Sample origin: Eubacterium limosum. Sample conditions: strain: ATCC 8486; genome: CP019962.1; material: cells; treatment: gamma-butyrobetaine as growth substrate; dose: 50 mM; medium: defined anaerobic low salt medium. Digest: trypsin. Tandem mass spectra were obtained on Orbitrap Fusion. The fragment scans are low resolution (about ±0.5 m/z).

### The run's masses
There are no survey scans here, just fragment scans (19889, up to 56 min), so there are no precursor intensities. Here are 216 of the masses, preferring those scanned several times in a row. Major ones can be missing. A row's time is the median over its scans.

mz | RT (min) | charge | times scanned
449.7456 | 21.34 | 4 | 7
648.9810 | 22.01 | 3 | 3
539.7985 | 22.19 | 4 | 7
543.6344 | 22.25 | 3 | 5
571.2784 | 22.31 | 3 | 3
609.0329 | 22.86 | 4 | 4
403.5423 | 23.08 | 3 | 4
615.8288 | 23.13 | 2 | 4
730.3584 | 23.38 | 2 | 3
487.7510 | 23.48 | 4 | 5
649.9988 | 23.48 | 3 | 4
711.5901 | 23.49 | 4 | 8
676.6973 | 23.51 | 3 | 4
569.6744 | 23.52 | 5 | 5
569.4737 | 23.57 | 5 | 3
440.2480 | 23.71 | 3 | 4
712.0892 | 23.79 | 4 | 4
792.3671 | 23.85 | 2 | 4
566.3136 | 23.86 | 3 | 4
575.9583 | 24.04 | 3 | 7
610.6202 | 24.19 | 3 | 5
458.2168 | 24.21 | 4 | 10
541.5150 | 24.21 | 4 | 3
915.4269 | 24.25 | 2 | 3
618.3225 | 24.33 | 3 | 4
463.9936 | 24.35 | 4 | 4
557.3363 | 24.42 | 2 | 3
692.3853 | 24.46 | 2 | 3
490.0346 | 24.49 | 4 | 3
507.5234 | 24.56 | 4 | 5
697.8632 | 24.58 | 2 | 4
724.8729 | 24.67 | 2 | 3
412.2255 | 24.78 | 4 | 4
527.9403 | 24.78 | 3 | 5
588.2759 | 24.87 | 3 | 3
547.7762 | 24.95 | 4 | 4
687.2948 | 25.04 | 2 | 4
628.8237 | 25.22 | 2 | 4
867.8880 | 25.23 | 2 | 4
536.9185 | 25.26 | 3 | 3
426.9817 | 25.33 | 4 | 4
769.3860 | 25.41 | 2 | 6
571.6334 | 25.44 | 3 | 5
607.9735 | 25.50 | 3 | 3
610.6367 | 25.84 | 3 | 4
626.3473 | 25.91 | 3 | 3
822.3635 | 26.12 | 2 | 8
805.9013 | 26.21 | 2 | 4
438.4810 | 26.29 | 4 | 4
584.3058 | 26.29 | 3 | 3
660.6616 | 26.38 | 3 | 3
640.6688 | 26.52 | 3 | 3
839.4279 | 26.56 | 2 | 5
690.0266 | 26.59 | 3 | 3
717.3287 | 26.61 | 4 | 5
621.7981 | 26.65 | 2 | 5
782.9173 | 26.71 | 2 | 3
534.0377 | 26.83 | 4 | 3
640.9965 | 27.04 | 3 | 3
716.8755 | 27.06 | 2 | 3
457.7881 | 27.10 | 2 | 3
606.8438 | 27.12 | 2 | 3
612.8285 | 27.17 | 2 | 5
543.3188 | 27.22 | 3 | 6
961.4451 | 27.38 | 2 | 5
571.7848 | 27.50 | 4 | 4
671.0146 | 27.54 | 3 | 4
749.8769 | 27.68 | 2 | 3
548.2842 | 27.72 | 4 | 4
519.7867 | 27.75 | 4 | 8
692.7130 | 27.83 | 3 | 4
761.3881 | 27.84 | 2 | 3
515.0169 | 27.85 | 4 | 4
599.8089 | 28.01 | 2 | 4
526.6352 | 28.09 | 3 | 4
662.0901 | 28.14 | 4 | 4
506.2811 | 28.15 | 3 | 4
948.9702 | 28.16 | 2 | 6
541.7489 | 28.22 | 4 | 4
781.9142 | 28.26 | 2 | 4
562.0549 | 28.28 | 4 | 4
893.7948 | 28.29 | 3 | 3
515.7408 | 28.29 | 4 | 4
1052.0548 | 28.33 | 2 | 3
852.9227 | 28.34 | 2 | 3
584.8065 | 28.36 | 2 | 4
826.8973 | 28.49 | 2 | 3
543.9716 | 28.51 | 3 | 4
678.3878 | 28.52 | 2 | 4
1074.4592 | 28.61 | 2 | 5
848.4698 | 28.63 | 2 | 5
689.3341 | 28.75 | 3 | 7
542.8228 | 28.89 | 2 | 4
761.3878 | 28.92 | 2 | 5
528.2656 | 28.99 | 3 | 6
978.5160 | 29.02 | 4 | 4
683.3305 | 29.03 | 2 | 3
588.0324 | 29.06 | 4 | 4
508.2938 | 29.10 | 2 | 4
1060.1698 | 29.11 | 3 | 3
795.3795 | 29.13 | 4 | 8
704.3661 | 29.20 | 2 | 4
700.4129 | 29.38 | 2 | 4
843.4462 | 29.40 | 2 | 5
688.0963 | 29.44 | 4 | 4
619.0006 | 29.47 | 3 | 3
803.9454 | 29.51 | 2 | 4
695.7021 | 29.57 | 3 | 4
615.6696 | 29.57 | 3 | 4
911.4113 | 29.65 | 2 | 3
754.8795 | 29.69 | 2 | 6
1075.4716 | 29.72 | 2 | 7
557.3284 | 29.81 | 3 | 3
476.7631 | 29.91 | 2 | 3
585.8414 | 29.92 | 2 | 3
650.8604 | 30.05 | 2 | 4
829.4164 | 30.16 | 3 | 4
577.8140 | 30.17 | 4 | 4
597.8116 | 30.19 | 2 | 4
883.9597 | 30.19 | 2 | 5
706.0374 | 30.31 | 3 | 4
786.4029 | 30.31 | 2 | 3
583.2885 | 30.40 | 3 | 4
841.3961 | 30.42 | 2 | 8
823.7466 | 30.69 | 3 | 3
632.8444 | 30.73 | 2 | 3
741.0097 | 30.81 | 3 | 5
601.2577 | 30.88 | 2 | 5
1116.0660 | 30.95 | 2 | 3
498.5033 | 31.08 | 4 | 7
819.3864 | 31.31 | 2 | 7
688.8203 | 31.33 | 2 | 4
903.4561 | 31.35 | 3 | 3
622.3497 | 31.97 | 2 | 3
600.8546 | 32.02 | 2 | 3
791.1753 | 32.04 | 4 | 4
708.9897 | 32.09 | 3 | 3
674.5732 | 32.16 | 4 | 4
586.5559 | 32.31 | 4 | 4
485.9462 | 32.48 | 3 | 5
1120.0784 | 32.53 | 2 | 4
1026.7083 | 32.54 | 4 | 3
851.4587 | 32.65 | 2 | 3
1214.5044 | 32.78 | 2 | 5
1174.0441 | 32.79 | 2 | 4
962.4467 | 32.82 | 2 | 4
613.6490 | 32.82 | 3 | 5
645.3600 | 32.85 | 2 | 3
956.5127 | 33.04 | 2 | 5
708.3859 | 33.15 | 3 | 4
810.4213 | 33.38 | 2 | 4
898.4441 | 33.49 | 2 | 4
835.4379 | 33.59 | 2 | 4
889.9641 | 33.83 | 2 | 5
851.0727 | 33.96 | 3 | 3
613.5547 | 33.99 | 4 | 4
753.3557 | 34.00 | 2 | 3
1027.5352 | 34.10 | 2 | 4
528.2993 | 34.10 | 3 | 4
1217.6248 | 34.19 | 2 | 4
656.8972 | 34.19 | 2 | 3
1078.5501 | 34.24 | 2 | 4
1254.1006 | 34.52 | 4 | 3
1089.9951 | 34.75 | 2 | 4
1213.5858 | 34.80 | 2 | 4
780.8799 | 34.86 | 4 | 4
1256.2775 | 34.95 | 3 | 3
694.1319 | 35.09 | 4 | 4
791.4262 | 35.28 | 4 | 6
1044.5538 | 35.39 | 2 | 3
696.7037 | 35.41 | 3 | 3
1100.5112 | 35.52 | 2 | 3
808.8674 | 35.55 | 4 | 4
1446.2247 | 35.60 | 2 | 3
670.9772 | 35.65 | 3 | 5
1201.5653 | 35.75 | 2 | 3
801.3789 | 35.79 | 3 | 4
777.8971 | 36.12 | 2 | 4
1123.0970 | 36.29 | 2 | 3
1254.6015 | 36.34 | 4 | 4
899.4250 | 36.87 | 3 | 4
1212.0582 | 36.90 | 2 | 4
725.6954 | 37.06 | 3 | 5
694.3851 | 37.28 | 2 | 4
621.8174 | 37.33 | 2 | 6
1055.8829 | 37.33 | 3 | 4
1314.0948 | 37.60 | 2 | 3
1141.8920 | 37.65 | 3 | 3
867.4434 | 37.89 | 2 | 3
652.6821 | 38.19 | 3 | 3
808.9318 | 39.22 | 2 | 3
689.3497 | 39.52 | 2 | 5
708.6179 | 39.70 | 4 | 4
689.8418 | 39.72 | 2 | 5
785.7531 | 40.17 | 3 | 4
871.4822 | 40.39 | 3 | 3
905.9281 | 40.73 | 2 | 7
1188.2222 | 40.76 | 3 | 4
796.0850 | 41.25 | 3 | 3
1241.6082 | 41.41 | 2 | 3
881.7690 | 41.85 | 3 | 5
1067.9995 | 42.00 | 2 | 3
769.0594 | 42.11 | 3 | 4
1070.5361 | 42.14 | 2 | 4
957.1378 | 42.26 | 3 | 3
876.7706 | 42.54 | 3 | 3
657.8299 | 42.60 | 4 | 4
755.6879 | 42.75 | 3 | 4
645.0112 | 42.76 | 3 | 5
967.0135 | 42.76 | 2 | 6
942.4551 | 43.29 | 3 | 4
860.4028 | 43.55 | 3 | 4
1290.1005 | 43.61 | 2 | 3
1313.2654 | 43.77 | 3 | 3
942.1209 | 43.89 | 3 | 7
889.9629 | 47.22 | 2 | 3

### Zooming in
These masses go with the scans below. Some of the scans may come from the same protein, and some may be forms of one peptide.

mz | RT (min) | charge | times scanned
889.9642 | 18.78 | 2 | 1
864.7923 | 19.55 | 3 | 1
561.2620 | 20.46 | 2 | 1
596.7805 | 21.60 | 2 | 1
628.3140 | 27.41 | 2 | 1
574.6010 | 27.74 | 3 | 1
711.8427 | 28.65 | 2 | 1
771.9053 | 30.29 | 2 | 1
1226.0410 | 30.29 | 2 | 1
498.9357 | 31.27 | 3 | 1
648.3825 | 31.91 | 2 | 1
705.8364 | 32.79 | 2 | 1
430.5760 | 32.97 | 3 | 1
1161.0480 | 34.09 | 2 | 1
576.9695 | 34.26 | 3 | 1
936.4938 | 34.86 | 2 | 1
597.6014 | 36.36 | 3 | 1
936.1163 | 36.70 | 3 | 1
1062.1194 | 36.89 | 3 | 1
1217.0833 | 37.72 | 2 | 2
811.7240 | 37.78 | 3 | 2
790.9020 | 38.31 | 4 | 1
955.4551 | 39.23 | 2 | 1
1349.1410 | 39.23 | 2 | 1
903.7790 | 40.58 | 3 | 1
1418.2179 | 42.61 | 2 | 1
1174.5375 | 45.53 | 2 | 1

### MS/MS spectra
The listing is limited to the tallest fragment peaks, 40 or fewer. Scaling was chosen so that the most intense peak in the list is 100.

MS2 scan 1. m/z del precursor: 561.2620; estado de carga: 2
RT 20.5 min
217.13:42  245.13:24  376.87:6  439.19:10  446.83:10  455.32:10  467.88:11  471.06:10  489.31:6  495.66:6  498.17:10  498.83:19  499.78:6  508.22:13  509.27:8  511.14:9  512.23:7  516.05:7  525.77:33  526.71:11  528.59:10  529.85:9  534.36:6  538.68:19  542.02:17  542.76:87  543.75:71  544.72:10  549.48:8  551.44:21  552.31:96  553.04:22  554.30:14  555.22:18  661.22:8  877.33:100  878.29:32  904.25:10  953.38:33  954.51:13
First choice: MITDENAEAK
Confidence in the match: probable, 90%
Protein: Trigger factor (tig, A0AAC9QTY8)
Matched peaks:
661.22  y6
877.33  y8
439.19  y8(2+)
495.66  y9(2+)
245.13  b2
904.25  b8
217.13  a2
552.31  precursor-18(2+)
553.04  precursor-17(2+)
878.29  y8+i

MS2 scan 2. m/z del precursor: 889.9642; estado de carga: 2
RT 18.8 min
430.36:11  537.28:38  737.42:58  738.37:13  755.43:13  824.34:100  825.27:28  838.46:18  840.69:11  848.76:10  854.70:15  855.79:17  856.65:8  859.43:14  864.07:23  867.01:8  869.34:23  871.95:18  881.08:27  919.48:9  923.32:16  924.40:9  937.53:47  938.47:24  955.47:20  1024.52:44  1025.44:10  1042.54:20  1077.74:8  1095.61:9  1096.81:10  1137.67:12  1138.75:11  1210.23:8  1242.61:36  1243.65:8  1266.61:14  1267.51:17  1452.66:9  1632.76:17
First choice: NIVSVEITVSAEDFQK
Confidence in the match: confident, 99%
Protein: Trigger factor (tig, A0AAC9QTY8)
Matched peaks:
537.28  y4
824.34  y7
923.32  y8
1024.52  y9
1137.67  y10
1266.61  y11
1452.66  y13
755.43  b7
955.47  b9
1042.54  b10
1242.61  b12
1632.76  b15
838.46  b8-18
937.53  b9-18
1095.61  b11-18
737.42  y6 or b7-18
881.08  precursor-18(2+)
825.27  y7+i
924.40  y8+i
1025.44  y9+i
1138.75  y10+i
1243.65  b12+i

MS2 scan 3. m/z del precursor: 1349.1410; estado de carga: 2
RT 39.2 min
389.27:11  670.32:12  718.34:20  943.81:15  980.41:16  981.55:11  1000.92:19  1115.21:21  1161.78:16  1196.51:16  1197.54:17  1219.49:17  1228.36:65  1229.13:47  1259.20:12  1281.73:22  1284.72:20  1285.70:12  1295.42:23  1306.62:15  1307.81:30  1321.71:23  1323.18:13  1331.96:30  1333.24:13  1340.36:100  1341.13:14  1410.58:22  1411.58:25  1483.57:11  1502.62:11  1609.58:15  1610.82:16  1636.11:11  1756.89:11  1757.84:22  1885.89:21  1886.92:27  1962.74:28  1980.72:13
First choice: ELPEIDDEFAKDVSEFDTLDELK
Confidence in the match: confident, 99%
Protein: Trigger factor (tig, A0AAC9QTY8)
Matched peaks:
389.27  y3
718.34  y6
980.41  y8
1196.51  y10
1295.42  y11
1410.58  y12
1609.58  y14
1756.89  y15
1885.89  y16
1000.92  y17(2+)
1115.21  y19(2+)
1228.36  y21(2+)
1284.72  y22(2+)
1483.57  b13-18
1962.74  b17-17
1340.36  precursor-18(2+)
981.55  y8+i
1411.58  y12+i
1886.92  y16+i

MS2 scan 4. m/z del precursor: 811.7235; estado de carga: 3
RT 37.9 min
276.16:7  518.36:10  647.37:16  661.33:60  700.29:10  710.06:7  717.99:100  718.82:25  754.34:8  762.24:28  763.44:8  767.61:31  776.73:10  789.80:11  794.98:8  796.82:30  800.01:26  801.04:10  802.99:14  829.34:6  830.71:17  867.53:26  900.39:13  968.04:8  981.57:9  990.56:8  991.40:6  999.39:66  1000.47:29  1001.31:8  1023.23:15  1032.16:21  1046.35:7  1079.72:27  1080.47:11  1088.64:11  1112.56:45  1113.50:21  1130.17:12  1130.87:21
First choice: GAEIESLEAVISDEDIDEEITR
Confidence in the match: confident, 99%
Protein: Trigger factor (tig, A0AAC9QTY8)
Matched peaks:
276.16  y2
518.36  y4
647.37  y5
762.24  y6
990.56  y8
661.33  y11(2+)
717.99  y12(2+)
767.61  y13(2+)
802.99  y14(2+)
867.53  y15(2+)
1032.16  y18(2+)
1088.64  y19(2+)
700.29  b7
829.34  b8
900.39  b9
999.39  b10
1112.56  b11
1130.17  b21(2+)
981.57  b10-18
1023.23  b19(2+) or y18-18(2+)
1079.72  b20(2+) or y19-18(2+)
763.44  y6+i
1000.47  b10+i
1113.50  b11+i

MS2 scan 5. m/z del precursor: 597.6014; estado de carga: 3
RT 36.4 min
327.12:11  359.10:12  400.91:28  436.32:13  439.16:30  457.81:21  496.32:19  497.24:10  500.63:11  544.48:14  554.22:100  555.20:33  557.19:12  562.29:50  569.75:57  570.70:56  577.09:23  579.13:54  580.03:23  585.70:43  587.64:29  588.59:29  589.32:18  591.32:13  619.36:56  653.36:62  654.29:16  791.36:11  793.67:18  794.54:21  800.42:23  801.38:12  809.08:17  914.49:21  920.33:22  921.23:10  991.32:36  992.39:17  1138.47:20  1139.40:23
First choice: GFNDDEIEAFVDYTR
Confidence in the match: confident, 99%
Protein: GTP 3',8-cyclase (moaA, A0AAC9QUP3)
Matched peaks:
439.16  y3
554.22  y4
653.36  y5
327.12  y5(2+)
800.42  y6
400.91  y6(2+)
436.32  y7(2+)
500.63  y8(2+)
557.19  y9(2+)
793.67  y13(2+)
791.36  b7
920.33  b8
991.32  b9
496.32  b9(2+)
1138.47  b10
569.75  b10(2+)
619.36  b11(2+)
809.08  b14(2+)
555.20  y4+i
654.29  y5+i
801.38  y6+i
921.23  b8+i
992.39  b9+i

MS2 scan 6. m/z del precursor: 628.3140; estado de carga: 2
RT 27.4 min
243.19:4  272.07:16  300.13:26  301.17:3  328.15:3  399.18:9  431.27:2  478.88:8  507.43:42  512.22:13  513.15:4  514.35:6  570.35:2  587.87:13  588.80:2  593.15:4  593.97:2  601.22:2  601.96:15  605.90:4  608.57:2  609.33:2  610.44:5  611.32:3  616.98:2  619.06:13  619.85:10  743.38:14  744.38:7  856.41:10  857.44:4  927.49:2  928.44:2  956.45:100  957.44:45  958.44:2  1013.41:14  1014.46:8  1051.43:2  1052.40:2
First choice: none found

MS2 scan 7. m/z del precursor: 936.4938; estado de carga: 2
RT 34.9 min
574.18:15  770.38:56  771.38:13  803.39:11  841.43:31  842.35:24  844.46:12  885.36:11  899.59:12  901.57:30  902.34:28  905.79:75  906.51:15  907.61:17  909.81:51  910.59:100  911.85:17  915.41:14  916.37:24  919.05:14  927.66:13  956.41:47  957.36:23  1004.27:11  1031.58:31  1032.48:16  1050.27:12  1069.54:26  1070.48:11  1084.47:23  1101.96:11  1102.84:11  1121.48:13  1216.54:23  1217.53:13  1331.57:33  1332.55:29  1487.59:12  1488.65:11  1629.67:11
First choice: LASLGVDFLDAPVSGGEPK
Confidence in the match: confident, 99%
Protein: 2-hydroxy-3-oxopropionate reductase (B2M23_15050, A0AAC9QWB3)
Matched peaks:
574.18  y6
770.38  y8
841.43  y9
956.41  y10
1069.54  y11
1216.54  y12
1331.57  y13
1487.59  y15
844.46  y17(2+)
803.39  b8
916.37  b9
1031.58  b10
1084.47  b11-18
927.66  precursor-18(2+)
771.38  y8+i
957.36  y10+i
1032.48  b10+i
1070.48  y11+i
1217.53  y12+i
1332.55  y13+i
1488.65  y15+i

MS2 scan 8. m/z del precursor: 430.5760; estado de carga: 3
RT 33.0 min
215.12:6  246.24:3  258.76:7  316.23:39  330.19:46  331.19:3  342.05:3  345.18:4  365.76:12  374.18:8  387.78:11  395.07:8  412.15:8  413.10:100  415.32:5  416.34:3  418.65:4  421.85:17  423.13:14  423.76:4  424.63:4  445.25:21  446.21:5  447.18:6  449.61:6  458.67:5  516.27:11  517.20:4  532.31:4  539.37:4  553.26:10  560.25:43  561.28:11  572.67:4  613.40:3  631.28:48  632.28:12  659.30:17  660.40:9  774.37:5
First choice: AIDFLVDAAQVK
Confidence in the match: confident, 99%
Protein: Trigger factor (tig, A0AAC9QTY8)
Matched peaks:
246.24  y2
374.18  y3
445.25  y4
516.27  y5
258.76  y5(2+)
631.28  y6
316.23  y6(2+)
365.76  y7(2+)
553.26  y10(2+)
447.18  b4
560.25  b5
659.30  b6
330.19  b6(2+)
774.37  b7
387.78  b7(2+)
423.13  b8(2+)
458.67  b9(2+)
532.31  a5
446.21  y4+i
517.20  y5+i
561.28  b5+i
632.28  y6+i
660.40  b6+i

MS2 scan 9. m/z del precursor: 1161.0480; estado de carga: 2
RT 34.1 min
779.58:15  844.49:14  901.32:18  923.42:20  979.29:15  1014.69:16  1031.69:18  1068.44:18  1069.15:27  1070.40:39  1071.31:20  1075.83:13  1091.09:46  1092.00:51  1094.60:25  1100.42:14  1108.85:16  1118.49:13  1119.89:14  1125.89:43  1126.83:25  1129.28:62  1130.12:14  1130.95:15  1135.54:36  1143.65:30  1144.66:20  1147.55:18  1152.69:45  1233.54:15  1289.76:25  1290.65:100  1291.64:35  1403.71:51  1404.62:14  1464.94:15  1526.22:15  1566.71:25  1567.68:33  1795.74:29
First choice: GQGLGLNDYLGYM[+15.9949]GSTVEQFR
Confidence in the match: probable, 90%
Protein: Trigger factor (tig, A0AAC9QTY8)
Matched peaks:
779.58  y6
923.42  y8
1070.40  y9
1233.54  y10
1290.65  y11
1403.71  y12
1566.71  y13
1795.74  y15
1068.44  y19(2+)
1031.69  b10
901.32  b9-17
1071.31  y9+i
1291.64  y11+i
1404.62  y12+i

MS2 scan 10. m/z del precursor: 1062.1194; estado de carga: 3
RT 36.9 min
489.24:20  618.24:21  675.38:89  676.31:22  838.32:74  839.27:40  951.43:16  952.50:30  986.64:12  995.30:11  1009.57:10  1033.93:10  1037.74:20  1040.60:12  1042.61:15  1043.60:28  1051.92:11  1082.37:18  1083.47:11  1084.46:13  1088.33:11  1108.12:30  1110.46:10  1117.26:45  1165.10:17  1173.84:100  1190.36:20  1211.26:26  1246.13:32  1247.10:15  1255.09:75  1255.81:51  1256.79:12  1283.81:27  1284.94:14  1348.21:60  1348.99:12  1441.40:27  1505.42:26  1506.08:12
First choice: LEYDEDDQGGKDYSDELEMLYGEWQR with an M+1 precursor
Confidence in the match: probable, 90%
Protein: GIY-YIG nuclease family protein (PTZ04_08985, A0ABT5UN80)
Matched peaks:
489.24  y3
618.24  y4
675.38  y5
838.32  y6
951.43  y7
1082.37  y8
1088.33  y18(2+)
1117.26  b19(2+)
1173.84  b20(2+)
1255.09  b21(2+)
1283.81  b22(2+)
1348.21  b23(2+)
1441.40  b24(2+)
1505.42  b25(2+)
1042.61  b18-18(2+)
1108.12  b19-18(2+)
1246.13  b21-18(2+)
676.31  y5+i
839.27  y6+i
1083.47  y8+i

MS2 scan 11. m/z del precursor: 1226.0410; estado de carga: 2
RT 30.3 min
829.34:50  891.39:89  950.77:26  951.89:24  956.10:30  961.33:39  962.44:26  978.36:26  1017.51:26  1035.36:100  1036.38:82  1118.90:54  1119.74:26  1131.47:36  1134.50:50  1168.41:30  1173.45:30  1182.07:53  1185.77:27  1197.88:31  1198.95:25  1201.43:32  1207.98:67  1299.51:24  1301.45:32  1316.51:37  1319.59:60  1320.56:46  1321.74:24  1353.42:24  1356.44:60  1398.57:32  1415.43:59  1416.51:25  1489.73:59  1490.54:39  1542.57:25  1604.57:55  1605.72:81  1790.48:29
First choice: NVGEMEDAN[+0.9840]GIGQVGSPAC[+57.0215]GDIMK with an M+1 precursor
Confidence in the match: probable, 90%
Protein: Iron-sulfur cluster assembly scaffold protein NifU (B2M23_07705, A0AAC9QTJ5)
Matched peaks:
891.39  y8
978.36  y9
1035.36  y10
1134.50  y11
1319.59  y13
1489.73  y15
1604.57  y16
1118.90  y22(2+)
1168.41  y23(2+)
961.33  b9
1131.47  b11
1316.51  b13
1299.51  b13-17
1398.57  b14-17
1542.57  b16-17
829.34  b8-17 or y17-18(2+)
962.44  b9+i
1036.38  y10+i
1320.56  y13+i
1490.54  y15+i

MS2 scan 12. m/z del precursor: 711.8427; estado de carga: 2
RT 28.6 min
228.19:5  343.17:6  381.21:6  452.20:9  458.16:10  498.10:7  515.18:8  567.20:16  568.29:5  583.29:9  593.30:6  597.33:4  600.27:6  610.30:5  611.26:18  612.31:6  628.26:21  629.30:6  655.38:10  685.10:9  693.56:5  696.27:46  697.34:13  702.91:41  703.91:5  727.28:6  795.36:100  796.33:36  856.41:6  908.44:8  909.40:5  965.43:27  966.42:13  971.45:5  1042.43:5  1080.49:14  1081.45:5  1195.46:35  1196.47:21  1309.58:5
First choice: INDDGIVEDASFK
Confidence in the match: confident, 99%
Protein: Iron-sulfur cluster assembly scaffold protein NifU (B2M23_07705, A0AAC9QTJ5)
Matched peaks:
381.21  y3
452.20  y4
567.20  y5
696.27  y6
795.36  y7
908.44  y8
965.43  y9
1080.49  y10
1195.46  y11
1309.58  y12
655.38  y12(2+)
228.19  b2
343.17  b3
458.16  b4
515.18  b5
628.26  b6
727.28  b7
856.41  b8
971.45  b9
1042.43  b10
498.10  b5-17
610.30  b6-18
611.26  b6-17
600.27  a6
702.91  precursor-18(2+)
568.29  y5+i
612.31  b6-17+i
629.30  b6+i
697.34  y6+i
796.33  y7+i
909.40  y8+i
966.42  y9+i
1081.45  y10+i
1196.47  y11+i

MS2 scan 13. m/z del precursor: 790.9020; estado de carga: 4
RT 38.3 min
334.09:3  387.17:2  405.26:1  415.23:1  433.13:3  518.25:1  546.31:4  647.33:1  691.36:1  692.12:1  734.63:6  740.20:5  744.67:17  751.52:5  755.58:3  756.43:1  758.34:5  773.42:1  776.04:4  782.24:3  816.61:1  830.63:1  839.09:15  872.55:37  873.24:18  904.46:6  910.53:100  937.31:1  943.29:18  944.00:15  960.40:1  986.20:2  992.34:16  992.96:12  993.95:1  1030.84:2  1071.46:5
First choice: ADFVLTEIAEAEKLEPTEEELEEEIKR
Confidence in the match: confident, 99%
Protein: Trigger factor (tig, A0AAC9QTY8)
Matched peaks:
751.52  y12(2+)
872.55  y14(2+)
734.63  y18(3+)
839.09  y21(3+)
910.53  y23(3+)
943.29  y24(3+)
334.09  b3
433.13  b4
546.31  b5
1071.46  b10-18

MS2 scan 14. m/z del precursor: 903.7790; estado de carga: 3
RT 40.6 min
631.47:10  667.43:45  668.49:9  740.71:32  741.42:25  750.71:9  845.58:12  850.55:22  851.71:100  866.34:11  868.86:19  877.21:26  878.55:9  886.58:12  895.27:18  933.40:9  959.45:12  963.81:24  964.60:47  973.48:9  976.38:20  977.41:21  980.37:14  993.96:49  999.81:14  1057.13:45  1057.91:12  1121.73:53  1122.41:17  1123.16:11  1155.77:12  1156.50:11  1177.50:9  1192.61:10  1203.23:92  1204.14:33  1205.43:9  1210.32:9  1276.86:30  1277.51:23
First choice: GVFYEDAIDFAFPGAYKDALEELK with an M+1 precursor
Confidence in the match: probable, 90%
Protein: Trigger factor (tig, A0AAC9QTY8)
Matched peaks:
631.47  y5
667.43  y12(2+)
740.71  y13(2+)
999.81  y18(2+)
1057.13  y19(2+)
1121.73  y20(2+)
1203.23  y21(2+)
1276.86  y22(2+)
851.71  y22(3+)
895.27  b8

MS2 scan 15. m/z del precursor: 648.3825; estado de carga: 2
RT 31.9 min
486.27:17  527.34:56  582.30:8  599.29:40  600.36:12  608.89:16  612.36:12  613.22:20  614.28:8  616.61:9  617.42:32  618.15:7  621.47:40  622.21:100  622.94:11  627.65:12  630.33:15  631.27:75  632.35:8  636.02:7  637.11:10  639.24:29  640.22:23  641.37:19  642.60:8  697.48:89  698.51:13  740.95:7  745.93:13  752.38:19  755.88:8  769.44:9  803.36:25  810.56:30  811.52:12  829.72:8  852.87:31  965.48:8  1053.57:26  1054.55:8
First choice: IENELGLPVLAK
Confidence in the match: confident, 99%
Protein: Uroporphyrinogen decarboxylase (URO-D) domain-containing protein (B2M23_01680, A0AAC9QRJ8)
Matched peaks:
527.34  y5
697.48  y7
810.56  y8
1053.57  y10
486.27  b4
599.29  b5
769.44  b7
965.48  b9
582.30  b5-17
752.38  b7-17
600.36  b5+i
698.51  y7+i
811.52  y8+i
1054.55  y10+i

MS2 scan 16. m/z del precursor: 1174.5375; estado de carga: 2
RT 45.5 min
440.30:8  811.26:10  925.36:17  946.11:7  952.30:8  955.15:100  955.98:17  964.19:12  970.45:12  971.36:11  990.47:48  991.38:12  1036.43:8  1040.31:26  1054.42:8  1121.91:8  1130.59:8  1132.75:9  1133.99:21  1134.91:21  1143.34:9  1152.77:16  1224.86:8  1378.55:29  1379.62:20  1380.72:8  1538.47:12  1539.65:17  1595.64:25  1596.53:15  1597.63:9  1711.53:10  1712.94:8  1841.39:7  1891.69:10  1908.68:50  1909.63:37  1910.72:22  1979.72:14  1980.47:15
First choice: unassigned

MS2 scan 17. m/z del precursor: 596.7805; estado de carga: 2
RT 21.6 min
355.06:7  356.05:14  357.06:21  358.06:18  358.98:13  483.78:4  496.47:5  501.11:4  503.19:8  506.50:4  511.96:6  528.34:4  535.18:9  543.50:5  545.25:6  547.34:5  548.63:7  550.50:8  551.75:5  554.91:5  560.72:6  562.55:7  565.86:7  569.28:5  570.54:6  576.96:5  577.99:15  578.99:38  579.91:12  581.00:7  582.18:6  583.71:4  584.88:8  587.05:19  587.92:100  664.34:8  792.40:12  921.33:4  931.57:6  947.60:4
First choice: LGTEQEC[+57.0215]IDK
Confidence in the match: confident, 99%
Protein: Uroporphyrinogen decarboxylase (URO-D) domain-containing protein (B2M23_01680, A0AAC9QRJ8)
Matched peaks:
535.18  y4
664.34  y5
792.40  y6
921.33  y7
931.57  b8
587.92  precursor-18(2+)

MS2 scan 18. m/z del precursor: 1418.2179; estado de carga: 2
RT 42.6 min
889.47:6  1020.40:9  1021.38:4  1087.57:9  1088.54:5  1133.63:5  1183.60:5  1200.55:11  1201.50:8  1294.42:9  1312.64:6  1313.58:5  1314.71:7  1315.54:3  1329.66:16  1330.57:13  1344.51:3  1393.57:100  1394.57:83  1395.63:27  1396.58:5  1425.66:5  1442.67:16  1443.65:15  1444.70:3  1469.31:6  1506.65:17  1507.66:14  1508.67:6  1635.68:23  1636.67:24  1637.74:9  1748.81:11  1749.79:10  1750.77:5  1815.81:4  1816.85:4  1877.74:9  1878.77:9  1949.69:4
First choice: VIDFAVQNAEIEIPYLMVEEELDR
Confidence in the match: probable, 90%
Protein: Trigger factor (tig, A0AAC9QTY8)
Matched peaks:
889.47  y7
1020.40  y8
1133.63  y9
1393.57  y11
1506.65  y12
1635.68  y13
1748.81  y14
1877.74  y15
1087.57  b10
1200.55  b11
1329.66  b12
1442.67  b13
1815.81  b16
1183.60  b11-17
1312.64  b12-17
1425.66  b13-17
1021.38  y8+i
1088.54  b10+i
1201.50  b11+i
1313.58  b12-17+i
1330.57  b12+i
1394.57  y11+i
1443.65  b13+i
1507.66  y12+i
1636.67  y13+i
1749.79  y14+i
1816.85  b16+i
1878.77  y15+i

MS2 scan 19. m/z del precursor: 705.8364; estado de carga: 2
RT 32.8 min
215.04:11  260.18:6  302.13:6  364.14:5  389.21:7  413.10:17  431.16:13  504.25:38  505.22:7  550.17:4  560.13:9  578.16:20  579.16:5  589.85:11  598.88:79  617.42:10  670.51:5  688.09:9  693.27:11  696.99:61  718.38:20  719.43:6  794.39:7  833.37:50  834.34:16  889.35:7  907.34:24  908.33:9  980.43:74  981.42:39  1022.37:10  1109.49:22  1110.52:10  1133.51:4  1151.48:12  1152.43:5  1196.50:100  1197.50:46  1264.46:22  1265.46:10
Against scan 3, the neutral mass is about 1286.61 Da lighter. Shared peaks include scan 3's y3, y6, y8 and y10.
First choice: DVSEFDTLDELK
Confidence in the match: confident, 99%
Protein: Trigger factor (tig, A0AAC9QTY8)
Matched peaks:
260.18  y2
389.21  y3
504.25  y4
617.42  y5
718.38  y6
833.37  y7
980.43  y8
1109.49  y9
1196.50  y10
598.88  y10(2+)
215.04  b2
302.13  b3
431.16  b4
578.16  b5
693.27  b6
794.39  b7
907.34  b8
1022.37  b9
1151.48  b10
1264.46  b11
589.85  y10-18(2+)
413.10  b4-18
560.13  b5-18
889.35  b8-18
1133.51  b10-18
550.17  a5
696.99  precursor-18(2+)
505.22  y4+i
579.16  b5+i
719.43  y6+i
834.34  y7+i
908.33  b8+i
981.42  y8+i
1110.52  y9+i
1152.43  b10+i
1197.50  y10+i
1265.46  b11+i

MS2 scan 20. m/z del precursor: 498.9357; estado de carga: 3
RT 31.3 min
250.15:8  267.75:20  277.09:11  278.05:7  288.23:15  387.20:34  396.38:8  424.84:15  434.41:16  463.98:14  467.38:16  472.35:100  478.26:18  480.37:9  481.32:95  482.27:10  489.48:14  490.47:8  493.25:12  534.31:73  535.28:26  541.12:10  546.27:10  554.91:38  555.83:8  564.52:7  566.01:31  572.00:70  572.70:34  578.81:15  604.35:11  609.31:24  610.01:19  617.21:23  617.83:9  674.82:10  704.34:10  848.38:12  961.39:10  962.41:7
First choice: NYRPEMGLFVIR
Confidence in the match: confident, 99%
Protein: GIY-YIG nuclease family protein (PTZ04_08985, A0ABT5UN80)
Matched peaks:
288.23  y2
387.20  y3
534.31  y4
267.75  y4(2+)
704.34  y6
609.31  y10(2+)
396.38  b6(2+)
848.38  b7
424.84  b7(2+)
961.39  b8
481.32  b8(2+)
554.91  b9(2+)
604.35  b10(2+)
472.35  b8-18(2+)
250.15  a2
493.25  precursor-18(3+)
535.28  y4+i
962.41  b8+i

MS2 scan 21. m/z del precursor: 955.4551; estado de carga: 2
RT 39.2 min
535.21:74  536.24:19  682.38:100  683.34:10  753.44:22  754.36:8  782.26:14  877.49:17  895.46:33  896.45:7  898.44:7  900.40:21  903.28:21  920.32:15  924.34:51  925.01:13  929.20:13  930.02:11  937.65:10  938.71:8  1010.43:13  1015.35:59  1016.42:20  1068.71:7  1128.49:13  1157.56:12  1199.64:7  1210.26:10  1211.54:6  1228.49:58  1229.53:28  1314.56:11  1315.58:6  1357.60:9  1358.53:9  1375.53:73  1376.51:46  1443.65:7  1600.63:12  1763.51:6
First choice: GVFYEDAIDFAFPGAYK
Confidence in the match: confident, 99%
Protein: Trigger factor (tig, A0AAC9QTY8)
Matched peaks:
535.21  y5
682.38  y6
753.44  y7
900.40  y8
1015.35  y9
1128.49  y10
1199.64  y11
1314.56  y12
1443.65  y13
782.26  b7
895.46  b8
1010.43  b9
1157.56  b10
1228.49  b11
1375.53  b12
1600.63  b15
1211.54  b11-17
1357.60  b12-18
877.49  y15(2+) or b8-18
536.24  y5+i
683.34  y6+i
896.45  b8+i
1016.42  y9+i
1229.53  b11+i
1315.58  y12+i
1358.53  b12-18+i
1376.51  b12+i

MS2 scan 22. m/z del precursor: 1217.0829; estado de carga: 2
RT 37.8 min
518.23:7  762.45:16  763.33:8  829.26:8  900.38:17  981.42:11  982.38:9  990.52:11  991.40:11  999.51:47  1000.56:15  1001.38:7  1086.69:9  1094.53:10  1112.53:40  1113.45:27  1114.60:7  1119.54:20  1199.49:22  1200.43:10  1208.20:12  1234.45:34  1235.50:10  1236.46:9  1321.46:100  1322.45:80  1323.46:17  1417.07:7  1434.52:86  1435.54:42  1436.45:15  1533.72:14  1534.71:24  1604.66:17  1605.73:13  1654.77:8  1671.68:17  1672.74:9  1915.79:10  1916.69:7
The same neutral mass as scan 4, at another charge and at about the same time. Recurring here: scan 4's b8, b9, b10, b11, y4, y6 and y8.
First choice: GAEIESLEAVISDEDIDEEITR
Confidence in the match: probable, 90%
Protein: Trigger factor (tig, A0AAC9QTY8)
Matched peaks:
518.23  y4
762.45  y6
990.52  y8
1119.54  y9
1234.45  y10
1321.46  y11
1434.52  y12
1533.72  y13
1604.66  y14
829.26  b8
900.38  b9
999.51  b10
1112.53  b11
1199.49  b12
1671.68  b16
1915.79  b18
981.42  b10-18
1094.53  b11-18
1654.77  b16-17
1208.20  precursor-18(2+)
763.33  y6+i
1000.56  b10+i
1113.45  b11+i
1200.43  b12+i
1235.50  y10+i
1322.45  y11+i
1435.54  y12+i
1605.73  y14+i
1672.74  b16+i
1916.69  b18+i

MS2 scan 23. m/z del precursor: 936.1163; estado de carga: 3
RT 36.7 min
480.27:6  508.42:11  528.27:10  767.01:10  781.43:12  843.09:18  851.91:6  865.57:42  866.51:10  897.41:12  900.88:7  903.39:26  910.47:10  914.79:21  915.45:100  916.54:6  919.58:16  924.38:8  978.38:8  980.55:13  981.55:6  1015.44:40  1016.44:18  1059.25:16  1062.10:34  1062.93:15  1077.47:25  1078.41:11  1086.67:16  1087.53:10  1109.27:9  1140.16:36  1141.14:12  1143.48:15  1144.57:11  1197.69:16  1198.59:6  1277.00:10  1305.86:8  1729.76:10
First choice: unassigned

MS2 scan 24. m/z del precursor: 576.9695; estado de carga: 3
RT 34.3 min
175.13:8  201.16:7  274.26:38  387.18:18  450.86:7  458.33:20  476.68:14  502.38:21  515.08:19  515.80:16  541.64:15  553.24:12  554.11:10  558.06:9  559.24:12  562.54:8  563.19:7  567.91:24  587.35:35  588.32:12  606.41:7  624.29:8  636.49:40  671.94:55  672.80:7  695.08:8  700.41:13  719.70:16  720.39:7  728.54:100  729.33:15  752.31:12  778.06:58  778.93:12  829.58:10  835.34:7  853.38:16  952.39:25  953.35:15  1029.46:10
First choice: HATNLSFEEIEALVR
Confidence in the match: confident, 99%
Protein: GTP 3',8-cyclase (moaA, A0AAC9QUP3)
Matched peaks:
175.13  y1
274.26  y2
387.18  y3
458.33  y4
587.35  y5
700.41  y6
829.58  y7
553.24  y9(2+)
624.29  b6
450.86  b8(2+)
1029.46  b9
515.08  b9(2+)
636.49  b11(2+)
671.94  b12(2+)
728.54  b13(2+)
778.06  b14(2+)
606.41  b6-18
588.32  y5+i

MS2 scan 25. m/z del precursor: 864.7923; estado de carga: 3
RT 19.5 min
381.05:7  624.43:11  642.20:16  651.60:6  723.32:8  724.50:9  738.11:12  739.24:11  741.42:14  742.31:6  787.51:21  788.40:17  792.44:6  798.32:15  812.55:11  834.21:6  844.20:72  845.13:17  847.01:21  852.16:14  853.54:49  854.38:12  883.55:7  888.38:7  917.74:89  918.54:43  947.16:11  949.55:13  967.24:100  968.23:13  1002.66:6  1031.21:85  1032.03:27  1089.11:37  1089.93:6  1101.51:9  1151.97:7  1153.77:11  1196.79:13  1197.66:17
First choice: EASEDGAVFIVNIGLKPAATLGEYK
Confidence in the match: probable, 90%
Protein: Trigger factor (tig, A0AAC9QTY8)
Matched peaks:
949.55  y9
624.43  y12(2+)
738.11  y14(2+)
787.51  y15(2+)
844.20  y16(2+)
917.74  y17(2+)
967.24  y18(2+)
1002.66  y19(2+)
1031.21  y20(2+)
1196.79  y23(2+)
798.32  y23(3+)
642.20  b7-18
741.42  b8-18
888.38  b9-18
742.31  b8-18+i

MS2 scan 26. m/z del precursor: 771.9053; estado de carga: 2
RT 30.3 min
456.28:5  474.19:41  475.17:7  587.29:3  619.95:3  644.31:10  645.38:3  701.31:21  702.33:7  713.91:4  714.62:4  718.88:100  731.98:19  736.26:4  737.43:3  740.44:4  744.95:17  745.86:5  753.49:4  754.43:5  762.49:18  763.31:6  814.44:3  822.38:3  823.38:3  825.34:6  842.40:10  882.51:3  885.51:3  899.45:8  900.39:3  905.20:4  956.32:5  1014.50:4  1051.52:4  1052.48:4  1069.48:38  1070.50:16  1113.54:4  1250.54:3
First choice: NSEVVEALGGLPTEK
Confidence in the match: confident, 99%
Protein: Iron-sulfur cluster assembly scaffold protein NifU (B2M23_07705, A0AAC9QTJ5)
Matched peaks:
474.19  y4
587.29  y5
644.31  y6
701.31  y7
814.44  y8
885.51  y9
1014.50  y10
1113.54  y11
842.40  b8
899.45  b9
956.32  b10
1069.48  b11
456.28  y4-18
825.34  b8-17
882.51  b9-17
1051.52  b11-18
1052.48  b11-17
1250.54  b13-17
475.17  y4+i
645.38  y6+i
702.33  y7+i
900.39  b9+i
1070.50  b11+i

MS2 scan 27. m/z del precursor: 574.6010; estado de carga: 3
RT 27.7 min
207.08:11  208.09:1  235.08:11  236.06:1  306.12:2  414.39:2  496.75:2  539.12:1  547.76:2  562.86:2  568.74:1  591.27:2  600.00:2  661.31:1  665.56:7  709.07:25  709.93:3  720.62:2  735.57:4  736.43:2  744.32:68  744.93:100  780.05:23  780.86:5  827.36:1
First choice: YAASMQQDFEEFKK
Confidence in the match: probable, 90%
Protein: Trigger factor (tig, A0AAC9QTY8)
Matched peaks:
600.00  y9(2+)
665.56  y10(2+)
709.07  y11(2+)
744.32  y12(2+)
235.08  b2
735.57  y12-18(2+)
207.08  a2

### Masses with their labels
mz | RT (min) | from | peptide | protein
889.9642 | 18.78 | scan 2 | NIVSVEITVSAEDFQK | tig
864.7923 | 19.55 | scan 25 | EASEDGAVFIVNIGLKPAATLGEYK | tig
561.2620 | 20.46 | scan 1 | MITDENAEAK | tig
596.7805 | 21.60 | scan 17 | LGTEQEC[+57.0215]IDK | Uroporphyrinogen decarboxylase (URO-D) domain-containing protein (A0AAC9QRJ8)
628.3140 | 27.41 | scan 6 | unknown | -
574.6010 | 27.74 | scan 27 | YAASMQQDFEEFKK | tig
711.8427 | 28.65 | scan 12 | INDDGIVEDASFK | Iron-sulfur cluster assembly scaffold protein NifU (A0AAC9QTJ5)
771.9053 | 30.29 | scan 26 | NSEVVEALGGLPTEK | Iron-sulfur cluster assembly scaffold protein NifU (A0AAC9QTJ5)
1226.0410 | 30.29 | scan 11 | NVGEMEDAN[+0.9840]GIGQVGSPAC[+57.0215]GDIMK with an M+1 precursor | Iron-sulfur cluster assembly scaffold protein NifU (A0AAC9QTJ5)
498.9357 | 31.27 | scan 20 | NYRPEMGLFVIR | GIY-YIG nuclease family protein (A0ABT5UN80)
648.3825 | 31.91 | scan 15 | IENELGLPVLAK | Uroporphyrinogen decarboxylase (URO-D) domain-containing protein (A0AAC9QRJ8)
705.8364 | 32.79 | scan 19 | DVSEFDTLDELK | tig
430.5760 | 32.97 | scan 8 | AIDFLVDAAQVK | tig
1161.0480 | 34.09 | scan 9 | GQGLGLNDYLGYM[+15.9949]GSTVEQFR | tig
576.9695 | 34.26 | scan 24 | HATNLSFEEIEALVR | moaA
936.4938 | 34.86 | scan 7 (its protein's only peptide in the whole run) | LASLGVDFLDAPVSGGEPK | 2-hydroxy-3-oxopropionate reductase (A0AAC9QWB3) (rests on one peptide)
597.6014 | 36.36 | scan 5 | GFNDDEIEAFVDYTR | moaA
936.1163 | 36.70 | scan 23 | unknown | -
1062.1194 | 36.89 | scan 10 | LEYDEDDQGGKDYSDELEMLYGEWQR with an M+1 precursor | GIY-YIG nuclease family protein (A0ABT5UN80)
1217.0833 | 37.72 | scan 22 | GAEIESLEAVISDEDIDEEITR | tig
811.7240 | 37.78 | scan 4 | GAEIESLEAVISDEDIDEEITR | tig
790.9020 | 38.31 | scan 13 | ADFVLTEIAEAEKLEPTEEELEEEIKR | tig
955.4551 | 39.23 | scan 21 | GVFYEDAIDFAFPGAYK | tig
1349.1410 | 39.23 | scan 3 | ELPEIDDEFAKDVSEFDTLDELK | tig
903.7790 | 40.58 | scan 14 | GVFYEDAIDFAFPGAYKDALEELK with an M+1 precursor | tig
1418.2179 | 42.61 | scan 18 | VIDFAVQNAEIEIPYLMVEEELDR | tig
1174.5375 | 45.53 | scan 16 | unknown | -

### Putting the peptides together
- Scans 1, 2, 3, 4, 8, 9, 13, 14, 18, 19, 21, 22, 25 and 27: 13 peptides of Trigger factor (tig, A0AAC9QTY8). These scans cover residues 11-26, 61-84, 98-144, 152-161, 246-268, 291-314, 325-345, 358-398 and 417-428 of its 428 residues.
- Scans 5 and 24: 2 peptides of GTP 3',8-cyclase (moaA, A0AAC9QUP3). These scans cover residues 38-52 and 163-177 of its 318 residues.
- Scans 10 and 20: 2 peptides of GIY-YIG nuclease family protein (PTZ04_08985, A0ABT5UN80). These scans cover residues 15-26 and 83-108 of its 118 residues.
- Scans 11, 12 and 26: 3 peptides of Iron-sulfur cluster assembly scaffold protein NifU (B2M23_07705, A0AAC9QTJ5). These scans cover residues 17-40, 45-57 and 88-102 of its 126 residues.
- Scans 15 and 17: 2 peptides of Uroporphyrinogen decarboxylase (URO-D) domain-containing protein (B2M23_01680, A0AAC9QRJ8). These scans cover residues 169-180 and 333-342 of its 388 residues.